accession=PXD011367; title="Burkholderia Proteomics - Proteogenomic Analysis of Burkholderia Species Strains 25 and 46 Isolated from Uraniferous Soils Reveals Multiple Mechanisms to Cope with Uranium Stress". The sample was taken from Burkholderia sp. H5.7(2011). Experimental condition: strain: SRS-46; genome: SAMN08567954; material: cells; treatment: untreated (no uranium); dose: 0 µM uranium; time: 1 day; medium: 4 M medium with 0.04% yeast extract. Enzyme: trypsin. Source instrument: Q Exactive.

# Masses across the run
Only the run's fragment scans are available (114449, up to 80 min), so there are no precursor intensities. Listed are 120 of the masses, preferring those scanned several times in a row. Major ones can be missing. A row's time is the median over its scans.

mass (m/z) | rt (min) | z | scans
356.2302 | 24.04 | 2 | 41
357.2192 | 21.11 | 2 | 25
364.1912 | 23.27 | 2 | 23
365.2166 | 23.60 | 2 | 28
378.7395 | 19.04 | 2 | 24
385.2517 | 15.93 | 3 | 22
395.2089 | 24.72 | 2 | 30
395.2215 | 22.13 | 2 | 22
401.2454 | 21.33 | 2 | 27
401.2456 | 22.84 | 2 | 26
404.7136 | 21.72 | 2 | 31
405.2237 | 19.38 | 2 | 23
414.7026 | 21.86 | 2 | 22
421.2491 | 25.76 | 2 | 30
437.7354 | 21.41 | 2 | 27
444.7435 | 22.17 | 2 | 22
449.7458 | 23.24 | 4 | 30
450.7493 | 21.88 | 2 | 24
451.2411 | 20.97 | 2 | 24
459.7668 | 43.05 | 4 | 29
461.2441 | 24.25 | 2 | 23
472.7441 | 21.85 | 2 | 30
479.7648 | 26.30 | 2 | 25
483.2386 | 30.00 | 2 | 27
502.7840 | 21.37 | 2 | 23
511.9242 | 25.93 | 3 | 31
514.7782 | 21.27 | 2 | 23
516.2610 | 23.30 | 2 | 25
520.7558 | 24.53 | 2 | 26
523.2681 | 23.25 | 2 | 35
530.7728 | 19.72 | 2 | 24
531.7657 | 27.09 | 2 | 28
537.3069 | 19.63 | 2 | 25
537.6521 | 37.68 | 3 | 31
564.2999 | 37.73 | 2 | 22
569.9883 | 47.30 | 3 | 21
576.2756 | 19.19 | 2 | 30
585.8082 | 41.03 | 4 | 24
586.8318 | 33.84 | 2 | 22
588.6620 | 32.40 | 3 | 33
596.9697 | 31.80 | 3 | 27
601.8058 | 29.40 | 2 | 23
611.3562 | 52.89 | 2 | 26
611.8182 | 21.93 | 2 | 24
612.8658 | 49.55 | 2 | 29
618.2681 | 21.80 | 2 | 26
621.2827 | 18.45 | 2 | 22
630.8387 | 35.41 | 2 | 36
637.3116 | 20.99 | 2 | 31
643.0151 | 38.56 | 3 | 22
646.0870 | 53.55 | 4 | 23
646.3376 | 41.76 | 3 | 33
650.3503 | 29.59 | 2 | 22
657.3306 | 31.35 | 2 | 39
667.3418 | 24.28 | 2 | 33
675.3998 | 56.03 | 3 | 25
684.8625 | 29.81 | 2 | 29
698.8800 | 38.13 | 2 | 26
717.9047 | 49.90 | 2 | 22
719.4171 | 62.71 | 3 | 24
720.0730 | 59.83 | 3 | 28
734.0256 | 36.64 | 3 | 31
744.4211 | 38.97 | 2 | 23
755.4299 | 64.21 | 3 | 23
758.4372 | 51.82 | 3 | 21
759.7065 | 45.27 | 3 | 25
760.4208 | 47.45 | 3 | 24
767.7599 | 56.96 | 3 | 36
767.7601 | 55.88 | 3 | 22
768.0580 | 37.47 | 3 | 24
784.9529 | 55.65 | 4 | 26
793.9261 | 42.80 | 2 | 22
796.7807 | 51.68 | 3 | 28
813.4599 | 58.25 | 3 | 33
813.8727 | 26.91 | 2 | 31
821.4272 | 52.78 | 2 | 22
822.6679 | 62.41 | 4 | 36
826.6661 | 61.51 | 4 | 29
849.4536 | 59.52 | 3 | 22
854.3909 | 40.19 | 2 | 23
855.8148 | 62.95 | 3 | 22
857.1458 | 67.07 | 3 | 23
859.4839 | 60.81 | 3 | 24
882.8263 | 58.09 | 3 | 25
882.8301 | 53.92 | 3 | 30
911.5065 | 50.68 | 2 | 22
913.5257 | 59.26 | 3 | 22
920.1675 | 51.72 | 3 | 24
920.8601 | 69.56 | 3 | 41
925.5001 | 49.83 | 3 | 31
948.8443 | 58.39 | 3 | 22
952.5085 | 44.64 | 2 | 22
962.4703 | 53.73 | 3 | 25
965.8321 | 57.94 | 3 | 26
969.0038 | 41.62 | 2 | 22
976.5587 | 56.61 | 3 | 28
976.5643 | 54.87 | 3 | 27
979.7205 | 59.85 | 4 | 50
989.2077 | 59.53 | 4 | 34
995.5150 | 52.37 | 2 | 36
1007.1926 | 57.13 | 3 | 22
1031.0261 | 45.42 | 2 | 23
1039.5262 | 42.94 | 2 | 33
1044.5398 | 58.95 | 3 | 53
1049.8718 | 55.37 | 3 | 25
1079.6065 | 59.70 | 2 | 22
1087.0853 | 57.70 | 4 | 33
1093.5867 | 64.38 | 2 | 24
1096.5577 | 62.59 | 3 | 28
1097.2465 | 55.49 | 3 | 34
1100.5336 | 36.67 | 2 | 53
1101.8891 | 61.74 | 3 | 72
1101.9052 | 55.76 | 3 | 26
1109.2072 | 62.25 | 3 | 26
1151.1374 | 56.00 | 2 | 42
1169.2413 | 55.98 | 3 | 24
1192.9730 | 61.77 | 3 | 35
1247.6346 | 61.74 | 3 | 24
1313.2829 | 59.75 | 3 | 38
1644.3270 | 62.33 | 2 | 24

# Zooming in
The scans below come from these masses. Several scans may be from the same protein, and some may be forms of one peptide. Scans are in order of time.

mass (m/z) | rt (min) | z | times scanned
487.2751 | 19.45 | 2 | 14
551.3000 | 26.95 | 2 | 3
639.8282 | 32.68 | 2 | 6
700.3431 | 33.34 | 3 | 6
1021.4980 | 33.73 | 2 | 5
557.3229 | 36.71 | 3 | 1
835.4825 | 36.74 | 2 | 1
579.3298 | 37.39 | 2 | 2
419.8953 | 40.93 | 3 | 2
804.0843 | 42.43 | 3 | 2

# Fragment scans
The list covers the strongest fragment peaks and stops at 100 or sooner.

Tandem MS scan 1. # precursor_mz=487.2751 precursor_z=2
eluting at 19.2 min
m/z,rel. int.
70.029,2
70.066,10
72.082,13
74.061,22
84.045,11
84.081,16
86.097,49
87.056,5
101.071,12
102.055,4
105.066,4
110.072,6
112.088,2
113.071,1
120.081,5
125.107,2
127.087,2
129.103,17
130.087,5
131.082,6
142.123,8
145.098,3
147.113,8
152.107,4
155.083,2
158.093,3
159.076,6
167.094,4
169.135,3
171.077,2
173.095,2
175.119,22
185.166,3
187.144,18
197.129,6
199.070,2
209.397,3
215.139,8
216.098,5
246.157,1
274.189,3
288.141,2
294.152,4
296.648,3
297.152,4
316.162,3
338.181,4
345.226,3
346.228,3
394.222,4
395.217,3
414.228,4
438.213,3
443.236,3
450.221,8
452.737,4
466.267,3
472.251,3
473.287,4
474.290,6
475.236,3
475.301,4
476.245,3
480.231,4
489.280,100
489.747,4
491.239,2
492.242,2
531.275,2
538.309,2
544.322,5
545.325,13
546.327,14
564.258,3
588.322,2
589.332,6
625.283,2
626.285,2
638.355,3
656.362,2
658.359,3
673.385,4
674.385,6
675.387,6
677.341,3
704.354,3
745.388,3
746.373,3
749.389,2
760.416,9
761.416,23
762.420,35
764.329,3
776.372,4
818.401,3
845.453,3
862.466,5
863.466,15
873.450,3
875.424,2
Peak labels: 72.082 immonium V; 74.061 a1+; 84.045 immonium Q-NH3; 86.097 immonium L/I; 101.071 immonium Q; 112.088 immonium R-NH3; 158.093 y1-NH3+; 175.119 y1+; 187.144 a2+; 197.129 b2-H2O+; 215.139 b2+; 246.157 y2+; 345.226 y3+; 473.287 y4+
Rank 1: TIASQQVAR [tentative]

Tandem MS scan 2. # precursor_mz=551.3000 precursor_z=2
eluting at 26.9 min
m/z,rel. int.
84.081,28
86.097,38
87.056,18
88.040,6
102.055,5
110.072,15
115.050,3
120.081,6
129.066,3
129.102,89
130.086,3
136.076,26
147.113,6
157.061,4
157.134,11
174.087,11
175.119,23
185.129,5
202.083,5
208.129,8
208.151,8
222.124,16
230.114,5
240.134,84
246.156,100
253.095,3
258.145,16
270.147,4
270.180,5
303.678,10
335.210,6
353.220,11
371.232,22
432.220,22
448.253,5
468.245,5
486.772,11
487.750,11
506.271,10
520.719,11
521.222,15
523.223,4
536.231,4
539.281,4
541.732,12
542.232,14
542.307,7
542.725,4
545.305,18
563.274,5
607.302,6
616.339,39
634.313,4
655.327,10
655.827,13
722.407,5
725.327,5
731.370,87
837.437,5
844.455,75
Peak labels: 84.081 immonium K-NH3; 86.097 immonium L/I; 88.040 immonium D; 102.055 a1+; 157.134 int. AI-CO; 175.119 y1+; 185.129 int. AI; 240.134 b2-H2O+; 246.156 y2+; 258.145 b2+; 270.147 b5-H2O++; 353.220 b3-H2O+; 371.232 b3+; 432.220 y4+; 468.245 b4-H2O+; 486.772 y9++; 539.281 b5-H2O+; 545.305 y5+; 616.339 y6+; 731.370 y7+; 844.455 y8+
Rank 1: EKIDAIADAR [confident]

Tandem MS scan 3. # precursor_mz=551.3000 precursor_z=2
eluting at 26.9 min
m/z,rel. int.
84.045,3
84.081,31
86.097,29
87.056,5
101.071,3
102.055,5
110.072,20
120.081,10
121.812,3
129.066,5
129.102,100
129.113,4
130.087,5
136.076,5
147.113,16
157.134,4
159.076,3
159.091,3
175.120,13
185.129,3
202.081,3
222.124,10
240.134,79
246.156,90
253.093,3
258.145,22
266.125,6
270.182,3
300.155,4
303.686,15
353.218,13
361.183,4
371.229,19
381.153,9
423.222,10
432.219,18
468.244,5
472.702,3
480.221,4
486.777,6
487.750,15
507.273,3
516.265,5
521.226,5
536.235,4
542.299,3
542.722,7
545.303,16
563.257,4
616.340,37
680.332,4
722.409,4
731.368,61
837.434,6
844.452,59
The same precursor as scan 2 and at about the same time. The peaks in common include scan 2's y1+, y2+, y4+, y5+, y6+, y7+, y8+ and y9++.
Peak labels: 84.045 immonium E-H2O; 84.081 immonium K-NH3; 86.097 immonium L/I; 102.055 a1+; 129.113 immonium R; 157.134 int. AI-CO; 175.120 y1+; 185.129 int. AI; 240.134 b2-H2O+; 246.156 y2+; 258.145 b2+; 300.155 int. IDA; 353.218 b3-H2O+; 361.183 y3+; 371.229 b3+; 432.219 y4+; 468.244 b4-H2O+; 486.777 y9++; 545.303 y5+; 616.340 y6+; 731.368 y7+; 844.452 y8+
Rank 1: EKIDAIADAR [confident]

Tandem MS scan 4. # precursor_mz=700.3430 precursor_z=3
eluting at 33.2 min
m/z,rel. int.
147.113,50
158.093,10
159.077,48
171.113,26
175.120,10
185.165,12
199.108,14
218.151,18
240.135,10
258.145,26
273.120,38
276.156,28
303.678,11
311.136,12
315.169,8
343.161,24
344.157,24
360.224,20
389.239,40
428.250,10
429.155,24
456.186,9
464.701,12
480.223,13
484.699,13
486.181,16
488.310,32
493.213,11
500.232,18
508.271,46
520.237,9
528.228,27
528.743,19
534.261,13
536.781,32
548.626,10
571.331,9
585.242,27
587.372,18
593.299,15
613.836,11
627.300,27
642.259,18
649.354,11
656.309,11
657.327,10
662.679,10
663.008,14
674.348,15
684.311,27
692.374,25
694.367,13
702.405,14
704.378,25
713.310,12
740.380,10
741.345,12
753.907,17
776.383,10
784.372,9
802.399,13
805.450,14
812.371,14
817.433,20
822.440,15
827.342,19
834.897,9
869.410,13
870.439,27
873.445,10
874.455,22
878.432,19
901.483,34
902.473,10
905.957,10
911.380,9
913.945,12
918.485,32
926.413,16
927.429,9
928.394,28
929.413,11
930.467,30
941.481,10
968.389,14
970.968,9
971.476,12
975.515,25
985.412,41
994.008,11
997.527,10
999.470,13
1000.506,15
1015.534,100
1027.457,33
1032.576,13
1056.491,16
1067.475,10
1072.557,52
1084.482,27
Peak labels: 147.113 y1+; 159.077 b2+; 258.145 y2-H2O+; 273.120 b3+; 276.156 y2+; 343.161 int. QDV; 344.157 b4+; 389.239 y3+; 484.699 b9-NH3++; 488.310 y4+; 493.213 b9++; 508.271 y9++; 528.228 int. PTDDV; 585.242 int. FH(cam)QD; 587.372 y5+; 627.300 int. PTDDVV; 702.405 y6+; 776.383 y13++; 817.433 y7+; 878.432 y15++; 913.945 y16++; 918.485 y8+; 968.389 b9-NH3+; 970.968 y17++; 971.476 y17++ 13C; 985.412 b9+; 997.527 y9-H2O+; 999.470 y18++; 1015.534 y9+; 1056.491 a10+; 1084.482 b10+
Rank 1: TGNAGFH(cam)QDVPTDDVVIEK [tentative]; or TGNAGFHQD(cam)VPTDDVVIEK [doubtful]
Localization is not certain.

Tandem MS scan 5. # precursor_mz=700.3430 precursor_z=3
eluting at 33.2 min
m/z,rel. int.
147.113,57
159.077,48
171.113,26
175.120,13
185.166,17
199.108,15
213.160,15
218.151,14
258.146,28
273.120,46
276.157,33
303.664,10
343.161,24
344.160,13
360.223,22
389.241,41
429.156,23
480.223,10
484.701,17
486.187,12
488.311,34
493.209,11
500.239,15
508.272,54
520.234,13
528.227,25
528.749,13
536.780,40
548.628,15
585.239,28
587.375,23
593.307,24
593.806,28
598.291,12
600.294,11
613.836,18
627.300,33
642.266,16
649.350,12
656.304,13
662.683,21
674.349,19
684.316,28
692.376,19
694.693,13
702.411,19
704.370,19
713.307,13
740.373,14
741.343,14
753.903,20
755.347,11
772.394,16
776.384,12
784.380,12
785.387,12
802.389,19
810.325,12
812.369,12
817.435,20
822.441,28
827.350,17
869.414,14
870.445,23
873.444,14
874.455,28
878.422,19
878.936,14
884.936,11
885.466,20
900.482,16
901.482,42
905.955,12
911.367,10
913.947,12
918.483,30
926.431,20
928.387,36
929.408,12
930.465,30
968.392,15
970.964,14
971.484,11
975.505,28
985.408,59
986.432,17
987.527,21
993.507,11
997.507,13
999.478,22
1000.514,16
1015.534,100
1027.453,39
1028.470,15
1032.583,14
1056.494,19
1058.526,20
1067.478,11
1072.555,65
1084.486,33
Peak labels: 147.113 y1+; 159.077 b2+; 258.146 y2-H2O+; 273.120 b3+; 276.157 y2+; 343.161 int. QDV; 344.160 b4+; 389.241 y3+; 484.701 b9-NH3++; 488.311 y4+; 493.209 b9++; 508.272 y9++; 585.239 int. FH(cam)QD; 587.375 y5+; 627.300 int. PTDDVV; 702.411 y6+; 776.384 y13++; 817.435 y7+; 869.414 y15-H2O++; 878.422 y15++; 900.482 y8-H2O+; 913.947 y16++; 918.483 y8+; 968.392 b9-NH3+; 970.964 y17++; 985.408 b9+; 997.507 y9-H2O+; 999.478 y18++; 1015.534 y9+; 1056.494 a10+; 1084.486 b10+
Rank 1: TGNAGFH(cam)QDVPTDDVVIEK [tentative]; or TGNAGFHQD(cam)VPTDDVVIEK [doubtful]
Localization is not certain.

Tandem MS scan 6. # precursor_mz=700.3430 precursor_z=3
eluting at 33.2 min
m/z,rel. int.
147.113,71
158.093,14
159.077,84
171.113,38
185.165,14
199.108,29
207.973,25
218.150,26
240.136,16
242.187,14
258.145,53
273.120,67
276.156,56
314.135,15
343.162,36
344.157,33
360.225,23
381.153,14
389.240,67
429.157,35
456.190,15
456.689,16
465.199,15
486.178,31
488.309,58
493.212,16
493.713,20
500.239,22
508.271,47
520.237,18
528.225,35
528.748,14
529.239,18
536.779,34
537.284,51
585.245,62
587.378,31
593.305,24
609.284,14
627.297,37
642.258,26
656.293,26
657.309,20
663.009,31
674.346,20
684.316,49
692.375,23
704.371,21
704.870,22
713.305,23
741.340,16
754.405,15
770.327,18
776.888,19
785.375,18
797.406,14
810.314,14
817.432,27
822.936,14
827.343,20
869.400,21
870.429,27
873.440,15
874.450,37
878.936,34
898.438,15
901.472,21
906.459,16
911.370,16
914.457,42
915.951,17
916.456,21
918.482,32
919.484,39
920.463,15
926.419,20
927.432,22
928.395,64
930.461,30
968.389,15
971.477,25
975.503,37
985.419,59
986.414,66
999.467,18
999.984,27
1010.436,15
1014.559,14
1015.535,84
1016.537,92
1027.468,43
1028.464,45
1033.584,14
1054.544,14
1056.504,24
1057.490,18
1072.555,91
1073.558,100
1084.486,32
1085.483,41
Peak labels: 147.113 y1+; 159.077 b2+; 258.145 y2-H2O+; 273.120 b3+; 276.156 y2+; 314.135 int. PTD; 343.162 int. QDV; 344.157 b4+; 389.240 y3+; 488.309 y4+; 493.212 b9++; 508.271 y9++; 585.245 int. FH(cam)QD; 587.378 y5+; 627.297 int. PTDDVV; 817.432 y7+; 918.482 y8+; 968.389 b9-NH3+; 985.419 b9+; 986.414 b9+ 13C; 1015.535 y9+; 1016.537 y9+ 13C; 1084.486 b10+; 1085.483 b10+ 13C
Rank 1: TGNAGFH(cam)QDVPTDDVVIEK [doubtful]; or TGNAGFHQDVPTD(cam)DVVIEK [doubtful]; or TGNAGFHQDVPTDD(cam)VVIEK [doubtful]; or TGNAGFHQD(cam)VPTDDVVIEK [doubtful]
Localization is not certain.

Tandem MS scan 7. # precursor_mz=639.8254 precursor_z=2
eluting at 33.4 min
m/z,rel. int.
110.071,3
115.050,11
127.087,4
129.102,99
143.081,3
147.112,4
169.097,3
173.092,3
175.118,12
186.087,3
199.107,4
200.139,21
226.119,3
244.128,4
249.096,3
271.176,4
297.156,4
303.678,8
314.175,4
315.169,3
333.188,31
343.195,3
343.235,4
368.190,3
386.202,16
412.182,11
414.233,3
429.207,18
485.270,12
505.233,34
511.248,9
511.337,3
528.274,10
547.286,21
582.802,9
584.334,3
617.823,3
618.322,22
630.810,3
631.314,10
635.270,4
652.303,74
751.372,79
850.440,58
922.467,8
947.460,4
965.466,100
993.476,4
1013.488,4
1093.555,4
Peak labels: no assignments
Rank 1: no confident match

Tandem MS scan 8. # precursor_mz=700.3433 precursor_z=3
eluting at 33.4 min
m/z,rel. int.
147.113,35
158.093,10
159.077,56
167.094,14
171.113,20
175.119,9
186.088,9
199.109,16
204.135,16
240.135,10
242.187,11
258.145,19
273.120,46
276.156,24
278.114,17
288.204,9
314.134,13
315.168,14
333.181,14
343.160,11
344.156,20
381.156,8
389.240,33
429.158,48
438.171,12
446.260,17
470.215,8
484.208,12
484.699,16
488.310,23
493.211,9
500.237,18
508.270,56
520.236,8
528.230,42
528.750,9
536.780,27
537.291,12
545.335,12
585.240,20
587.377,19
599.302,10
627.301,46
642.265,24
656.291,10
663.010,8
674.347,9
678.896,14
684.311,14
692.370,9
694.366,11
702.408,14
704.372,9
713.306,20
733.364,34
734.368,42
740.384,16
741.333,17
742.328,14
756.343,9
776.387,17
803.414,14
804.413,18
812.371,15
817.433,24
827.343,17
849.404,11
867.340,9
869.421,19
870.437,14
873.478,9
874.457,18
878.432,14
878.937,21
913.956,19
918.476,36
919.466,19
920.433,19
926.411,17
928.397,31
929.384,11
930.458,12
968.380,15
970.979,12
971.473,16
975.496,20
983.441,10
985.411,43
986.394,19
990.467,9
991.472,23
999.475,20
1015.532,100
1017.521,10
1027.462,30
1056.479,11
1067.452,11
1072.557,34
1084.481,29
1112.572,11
Peak labels: 147.113 y1+; 159.077 b2+; 258.145 y2-H2O+; 273.120 b3+; 276.156 y2+; 314.134 int. PTD; 343.160 int. QDV; 344.156 b4+; 389.240 y3+; 438.171 int. H(cam)QD; 470.215 int. FH(cam)Q; 484.208 b9-H2O++; 484.699 b9-NH3++; 488.310 y4+; 493.211 b9++; 508.270 y9++; 528.230 int. PTDDV; 585.240 int. FH(cam)QD; 587.377 y5+; 627.301 int. PTDDVV; 702.408 y6+; 742.328 b7+; 776.387 y13++; 817.433 y7+; 869.421 y15-H2O++; 878.432 y15++; 878.937 y15++ 13C; 913.956 y16++; 918.476 y8+; 968.380 b9-NH3+; 970.979 y17++; 971.473 y17++ 13C; 985.411 b9+; 999.475 y18++; 1015.532 y9+; 1067.452 b10-NH3+; 1084.481 b10+
Rank 1: TGNAGFH(cam)QDVPTDDVVIEK [leaning]; or TGNAGFHQD(cam)VPTDDVVIEK [doubtful]
Localization is not certain.

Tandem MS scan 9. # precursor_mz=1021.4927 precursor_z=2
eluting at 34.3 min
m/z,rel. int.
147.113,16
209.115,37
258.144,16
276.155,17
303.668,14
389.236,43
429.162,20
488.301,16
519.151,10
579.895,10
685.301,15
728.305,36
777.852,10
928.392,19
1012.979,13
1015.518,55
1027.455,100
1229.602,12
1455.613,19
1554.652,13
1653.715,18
Peak labels: 147.113 y1+; 258.144 y2-H2O+; 276.155 y2+; 389.236 y3+; 429.162 int. PTDD; 488.301 y4+; 685.301 b7+; 728.305 b14++; 777.852 b15++; 928.392 b9+; 1012.979 precursor-NH3++; 1015.518 y9+; 1027.455 b10+; 1229.602 y11+; 1455.613 b14+; 1554.652 b15+; 1653.715 b16+
Rank 1: TGNAGFHQDVPTDDVVIEK [confident]

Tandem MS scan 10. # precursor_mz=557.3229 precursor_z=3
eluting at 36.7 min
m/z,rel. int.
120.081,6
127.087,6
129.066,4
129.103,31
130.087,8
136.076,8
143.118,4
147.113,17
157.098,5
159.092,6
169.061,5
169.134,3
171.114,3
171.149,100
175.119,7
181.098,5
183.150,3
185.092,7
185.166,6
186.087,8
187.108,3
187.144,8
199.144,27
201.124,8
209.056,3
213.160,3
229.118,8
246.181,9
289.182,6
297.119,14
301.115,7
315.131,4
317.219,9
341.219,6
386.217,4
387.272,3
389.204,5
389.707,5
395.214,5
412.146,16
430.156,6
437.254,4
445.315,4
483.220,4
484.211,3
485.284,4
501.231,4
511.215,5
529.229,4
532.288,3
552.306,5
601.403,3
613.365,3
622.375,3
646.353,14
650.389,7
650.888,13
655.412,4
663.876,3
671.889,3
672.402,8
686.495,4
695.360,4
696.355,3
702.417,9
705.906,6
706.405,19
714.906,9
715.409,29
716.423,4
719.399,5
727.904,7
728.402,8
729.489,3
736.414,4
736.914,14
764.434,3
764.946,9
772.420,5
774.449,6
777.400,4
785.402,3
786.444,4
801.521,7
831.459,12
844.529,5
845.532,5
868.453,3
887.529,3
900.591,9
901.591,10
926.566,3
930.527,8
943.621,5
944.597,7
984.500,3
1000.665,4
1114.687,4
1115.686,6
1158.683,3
Peak labels: 129.103 y1-H2O+; 130.087 y1-NH3+; 147.113 y1+; 171.149 a2+; 199.144 b2+; 246.181 y2+; 297.119 int. EGQ-H2O; 301.115 int. GQD; 315.131 int. EGQ; 430.156 int. EGQD; 601.403 y5+; 671.889 y12++; 727.904 y13-NH3++; 728.402 y13-NH3++ 13C; 736.414 y13++; 844.529 y7+; 926.566 y8-NH3+
Rank 1: VVEGQDVVDKIK(cam)GVK [leaning]

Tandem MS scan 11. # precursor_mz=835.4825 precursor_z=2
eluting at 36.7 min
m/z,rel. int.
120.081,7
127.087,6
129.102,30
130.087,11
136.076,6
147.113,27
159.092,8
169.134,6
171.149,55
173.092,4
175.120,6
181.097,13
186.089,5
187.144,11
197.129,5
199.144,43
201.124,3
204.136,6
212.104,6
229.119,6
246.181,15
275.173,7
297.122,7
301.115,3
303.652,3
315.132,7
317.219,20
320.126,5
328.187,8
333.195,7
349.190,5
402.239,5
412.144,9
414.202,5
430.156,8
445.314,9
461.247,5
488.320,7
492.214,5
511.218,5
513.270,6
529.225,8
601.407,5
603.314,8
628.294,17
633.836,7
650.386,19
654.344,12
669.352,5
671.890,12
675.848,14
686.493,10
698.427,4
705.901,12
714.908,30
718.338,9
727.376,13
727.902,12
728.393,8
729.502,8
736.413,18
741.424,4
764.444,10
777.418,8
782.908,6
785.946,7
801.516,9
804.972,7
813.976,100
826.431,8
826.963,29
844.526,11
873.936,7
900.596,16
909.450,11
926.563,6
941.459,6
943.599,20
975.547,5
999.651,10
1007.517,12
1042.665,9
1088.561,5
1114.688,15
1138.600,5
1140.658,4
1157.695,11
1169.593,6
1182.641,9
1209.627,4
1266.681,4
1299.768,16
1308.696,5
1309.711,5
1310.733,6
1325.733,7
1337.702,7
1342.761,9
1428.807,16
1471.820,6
Peak labels: 129.102 y1-H2O+; 130.087 y1-NH3+; 147.113 y1+; 171.149 a2+; 199.144 b2+; 246.181 y2+; 297.122 int. EGQ-H2O; 301.115 int. GQD; 315.132 int. EGQ; 328.187 b3+; 414.202 int. VEGQ; 430.156 int. EGQD; 488.320 y4+; 513.270 b5+; 601.407 y5+; 628.294 b6+; 671.890 y12++; 727.902 y13-NH3++; 729.502 y6+; 736.413 y13++; 785.946 y14++; 826.431 b8+; 826.963 precursor-NH3++; 844.526 y7+; 926.563 y8-NH3+; 941.459 b9+; 943.599 y8+; 1042.665 y9+; 1140.658 y10-NH3+; 1157.695 y10+; 1182.641 b11+; 1325.733 y12-NH3+; 1342.761 y12+; 1471.820 y13+
Rank 1: VVEGQDVVDKIK(cam)GVK [leaning]

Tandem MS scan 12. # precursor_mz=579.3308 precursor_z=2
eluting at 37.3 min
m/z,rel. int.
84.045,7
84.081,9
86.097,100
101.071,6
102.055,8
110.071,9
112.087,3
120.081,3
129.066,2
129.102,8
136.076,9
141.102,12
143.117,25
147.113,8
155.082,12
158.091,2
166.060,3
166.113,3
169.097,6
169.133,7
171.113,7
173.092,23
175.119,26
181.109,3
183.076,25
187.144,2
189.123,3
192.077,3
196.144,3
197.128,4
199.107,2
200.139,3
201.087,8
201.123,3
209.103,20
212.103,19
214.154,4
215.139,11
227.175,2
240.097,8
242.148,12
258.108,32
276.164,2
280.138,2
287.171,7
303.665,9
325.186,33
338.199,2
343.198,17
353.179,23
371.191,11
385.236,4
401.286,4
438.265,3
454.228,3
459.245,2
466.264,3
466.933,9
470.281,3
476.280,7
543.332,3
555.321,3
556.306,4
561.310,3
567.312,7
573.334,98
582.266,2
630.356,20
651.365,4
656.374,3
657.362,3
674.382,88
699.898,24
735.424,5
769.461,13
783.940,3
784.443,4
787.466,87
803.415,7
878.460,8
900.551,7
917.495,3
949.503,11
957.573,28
Peak labels: no assignments
Rank 1: no reliable match

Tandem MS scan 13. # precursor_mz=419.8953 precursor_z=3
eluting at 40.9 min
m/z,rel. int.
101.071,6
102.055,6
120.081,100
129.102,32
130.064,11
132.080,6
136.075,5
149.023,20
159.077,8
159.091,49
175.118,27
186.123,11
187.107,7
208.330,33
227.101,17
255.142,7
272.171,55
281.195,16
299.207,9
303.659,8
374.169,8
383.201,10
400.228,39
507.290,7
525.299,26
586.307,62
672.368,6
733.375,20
Peak labels: 101.071 immonium Q; 102.055 immonium E; 120.081 immonium F; 159.091 immonium W; 175.118 y1+; 186.123 b2+; 227.101 int. PE; 255.142 y2-NH3+; 272.171 y2+; 281.195 b3-H2O+; 299.207 b3+; 374.169 int. PEF; 383.201 y3-NH3+; 400.228 y3+; 507.290 b5-H2O+; 525.299 b5+; 586.307 y4+; 672.368 b6+; 733.375 y5+
Rank 1: GKLPEFWQPR [confident]

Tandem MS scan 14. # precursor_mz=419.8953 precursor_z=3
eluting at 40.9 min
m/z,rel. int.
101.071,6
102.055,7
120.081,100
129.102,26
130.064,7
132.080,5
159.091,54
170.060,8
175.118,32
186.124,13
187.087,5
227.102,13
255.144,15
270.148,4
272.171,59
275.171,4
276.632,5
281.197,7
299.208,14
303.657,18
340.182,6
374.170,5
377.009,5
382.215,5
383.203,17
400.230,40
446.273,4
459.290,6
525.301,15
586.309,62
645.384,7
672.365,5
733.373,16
Same precursor as scan 13 and at about the same time. The peaks in common include scan 13's b3+, b5+, b6+, y1+, y2+, y3+, y4+ and y5+.
Peak labels: 101.071 immonium Q; 102.055 immonium E; 120.081 immonium F; 159.091 immonium W; 175.118 y1+; 186.124 b2+; 227.102 int. PE; 255.144 y2-NH3+; 272.171 y2+; 281.197 b3-H2O+; 299.208 b3+; 374.170 int. PEF; 382.215 y3-H2O+; 383.203 y3-NH3+; 400.230 y3+; 525.301 b5+; 586.309 y4+; 672.365 b6+; 733.373 y5+
Rank 1: GKLPEFWQPR [confident]

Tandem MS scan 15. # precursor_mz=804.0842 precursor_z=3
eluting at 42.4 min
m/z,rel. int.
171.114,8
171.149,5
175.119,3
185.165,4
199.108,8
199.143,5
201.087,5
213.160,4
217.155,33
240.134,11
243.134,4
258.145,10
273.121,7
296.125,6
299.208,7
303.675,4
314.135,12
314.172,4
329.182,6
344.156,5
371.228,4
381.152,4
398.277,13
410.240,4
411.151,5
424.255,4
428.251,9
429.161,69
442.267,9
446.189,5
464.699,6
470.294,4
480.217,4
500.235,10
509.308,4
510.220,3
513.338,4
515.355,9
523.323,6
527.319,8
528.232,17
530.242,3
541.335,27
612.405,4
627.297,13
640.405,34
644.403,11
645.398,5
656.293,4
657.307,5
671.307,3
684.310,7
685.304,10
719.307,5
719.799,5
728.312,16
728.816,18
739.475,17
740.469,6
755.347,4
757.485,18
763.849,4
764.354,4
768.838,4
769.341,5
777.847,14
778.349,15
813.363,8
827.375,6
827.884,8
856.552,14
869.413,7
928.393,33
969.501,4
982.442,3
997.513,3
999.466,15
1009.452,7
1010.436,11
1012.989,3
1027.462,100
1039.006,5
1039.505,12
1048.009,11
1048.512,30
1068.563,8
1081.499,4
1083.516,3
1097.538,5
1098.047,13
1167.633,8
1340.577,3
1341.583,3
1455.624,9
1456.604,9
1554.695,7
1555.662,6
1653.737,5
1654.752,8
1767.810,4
Compared with scan 9, the neutral mass is about 368.26 Da heavier. The peaks in common include that scan's b7+, b9+, b10+, b14+, b14++, b15++ and b16+. Shifted by that mass: scan 9's y2+ to 644.403 (y6+ here), y3+ to 757.485 (y7+ here), y4+ to 856.552 (y8+ here).
Peak labels: 171.114 int. AV; 185.165 int. VI-CO; 199.108 int. PT; 199.143 y2-H2O+; 213.160 int. VI; 217.155 y2+; 240.134 int. EK-H2O; 243.134 int. IE; 258.145 int. EK; 273.121 b3+; 296.125 int. PTD-H2O; 299.208 int. KAV; 314.135 int. PTD; 314.172 int. DVV; 329.182 int. EKA; 344.156 b4+; 371.228 int. IEK; 381.152 int. HQD; 398.277 int. KAVV; 428.251 int. EKAV; 429.161 int. PTDD; 442.267 int. IEKA; 464.699 b9++; 480.217 int. HQDV; 515.355 y5+; 527.319 y10-NH3++; 528.232 int. PTDDV; 530.242 b6-H2O+; 627.297 int. PTDDVV; 644.403 y6+; 657.307 a7+; 685.304 b7+; 719.307 b14-H2O++; 719.799 b14-NH3++; 728.312 b14++; 728.816 b14++ 13C; 739.475 y7-H2O+; 740.469 y7-NH3+; 757.485 y7+; 768.838 b15-H2O++; 769.341 b15-NH3++; 777.847 b15++; 778.349 b15++ 13C; 813.363 b8+; 827.375 b16++; 827.884 b16++ 13C; 856.552 y8+; 928.393 b9+; 999.466 a10+; 1009.452 b10-H2O+; 1010.436 b10-NH3+; 1027.462 b10+; 1039.006 b20-H2O++; 1039.505 b20-NH3++; 1048.009 b20++; 1097.538 b21++; 1098.047 b21++ 13C; 1340.577 b13+; 1341.583 b13+ 13C; 1455.624 b14+; 1554.695 b15+; 1653.737 b16+; 1654.752 b16+ 13C
Rank 1: TGNAGFHQDVPTDDVVIEKAVVV [confident]

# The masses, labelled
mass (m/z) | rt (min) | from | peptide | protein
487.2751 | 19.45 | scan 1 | TIASQQVAR (uncertain) | WGR domain (A0AAE8NBU7), if the peptide is right
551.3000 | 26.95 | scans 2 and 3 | EKIDAIADAR | a variant or close relative of WGR domain (A0AAE8NBU7)
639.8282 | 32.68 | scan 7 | unlabelled | -
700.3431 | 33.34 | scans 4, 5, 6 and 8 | TGNAGFH(cam)QDVPTDDVVIEK (uncertain) | cyp18, if the peptide is right
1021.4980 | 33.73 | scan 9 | TGNAGFHQDVPTDDVVIEK | cyp18
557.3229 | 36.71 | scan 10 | VVEGQDVVDKIK(cam)GVK (uncertain) | cyp18, if the peptide is right
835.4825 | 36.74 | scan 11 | VVEGQDVVDKIK(cam)GVK (uncertain) | cyp18, if the peptide is right
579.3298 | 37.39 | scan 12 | unlabelled | -
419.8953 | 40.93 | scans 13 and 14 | GKLPEFWQPR | a variant or close relative of WGR domain (A0AAE8NBU7)
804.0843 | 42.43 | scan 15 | TGNAGFHQDVPTDDVVIEKAVVV | cyp18

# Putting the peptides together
- Scans 2, 3, 13 and 14: 2 peptides of WGR domain (NCTC10661_01435, A0AAE8NBU7, Burkholderia cepacia) or of its close relatives. Scan 1 may belong here too.
- Scans 9 and 15: 2 peptides of Peptidyl-prolyl cis-trans isomerase (cyp18, A0AA89CDJ2, Burkholderia cepacia). These scans cover residues 141-163 of its 163 residues. Scans 4, 5, 6, 8, 10 and 11 may belong here too.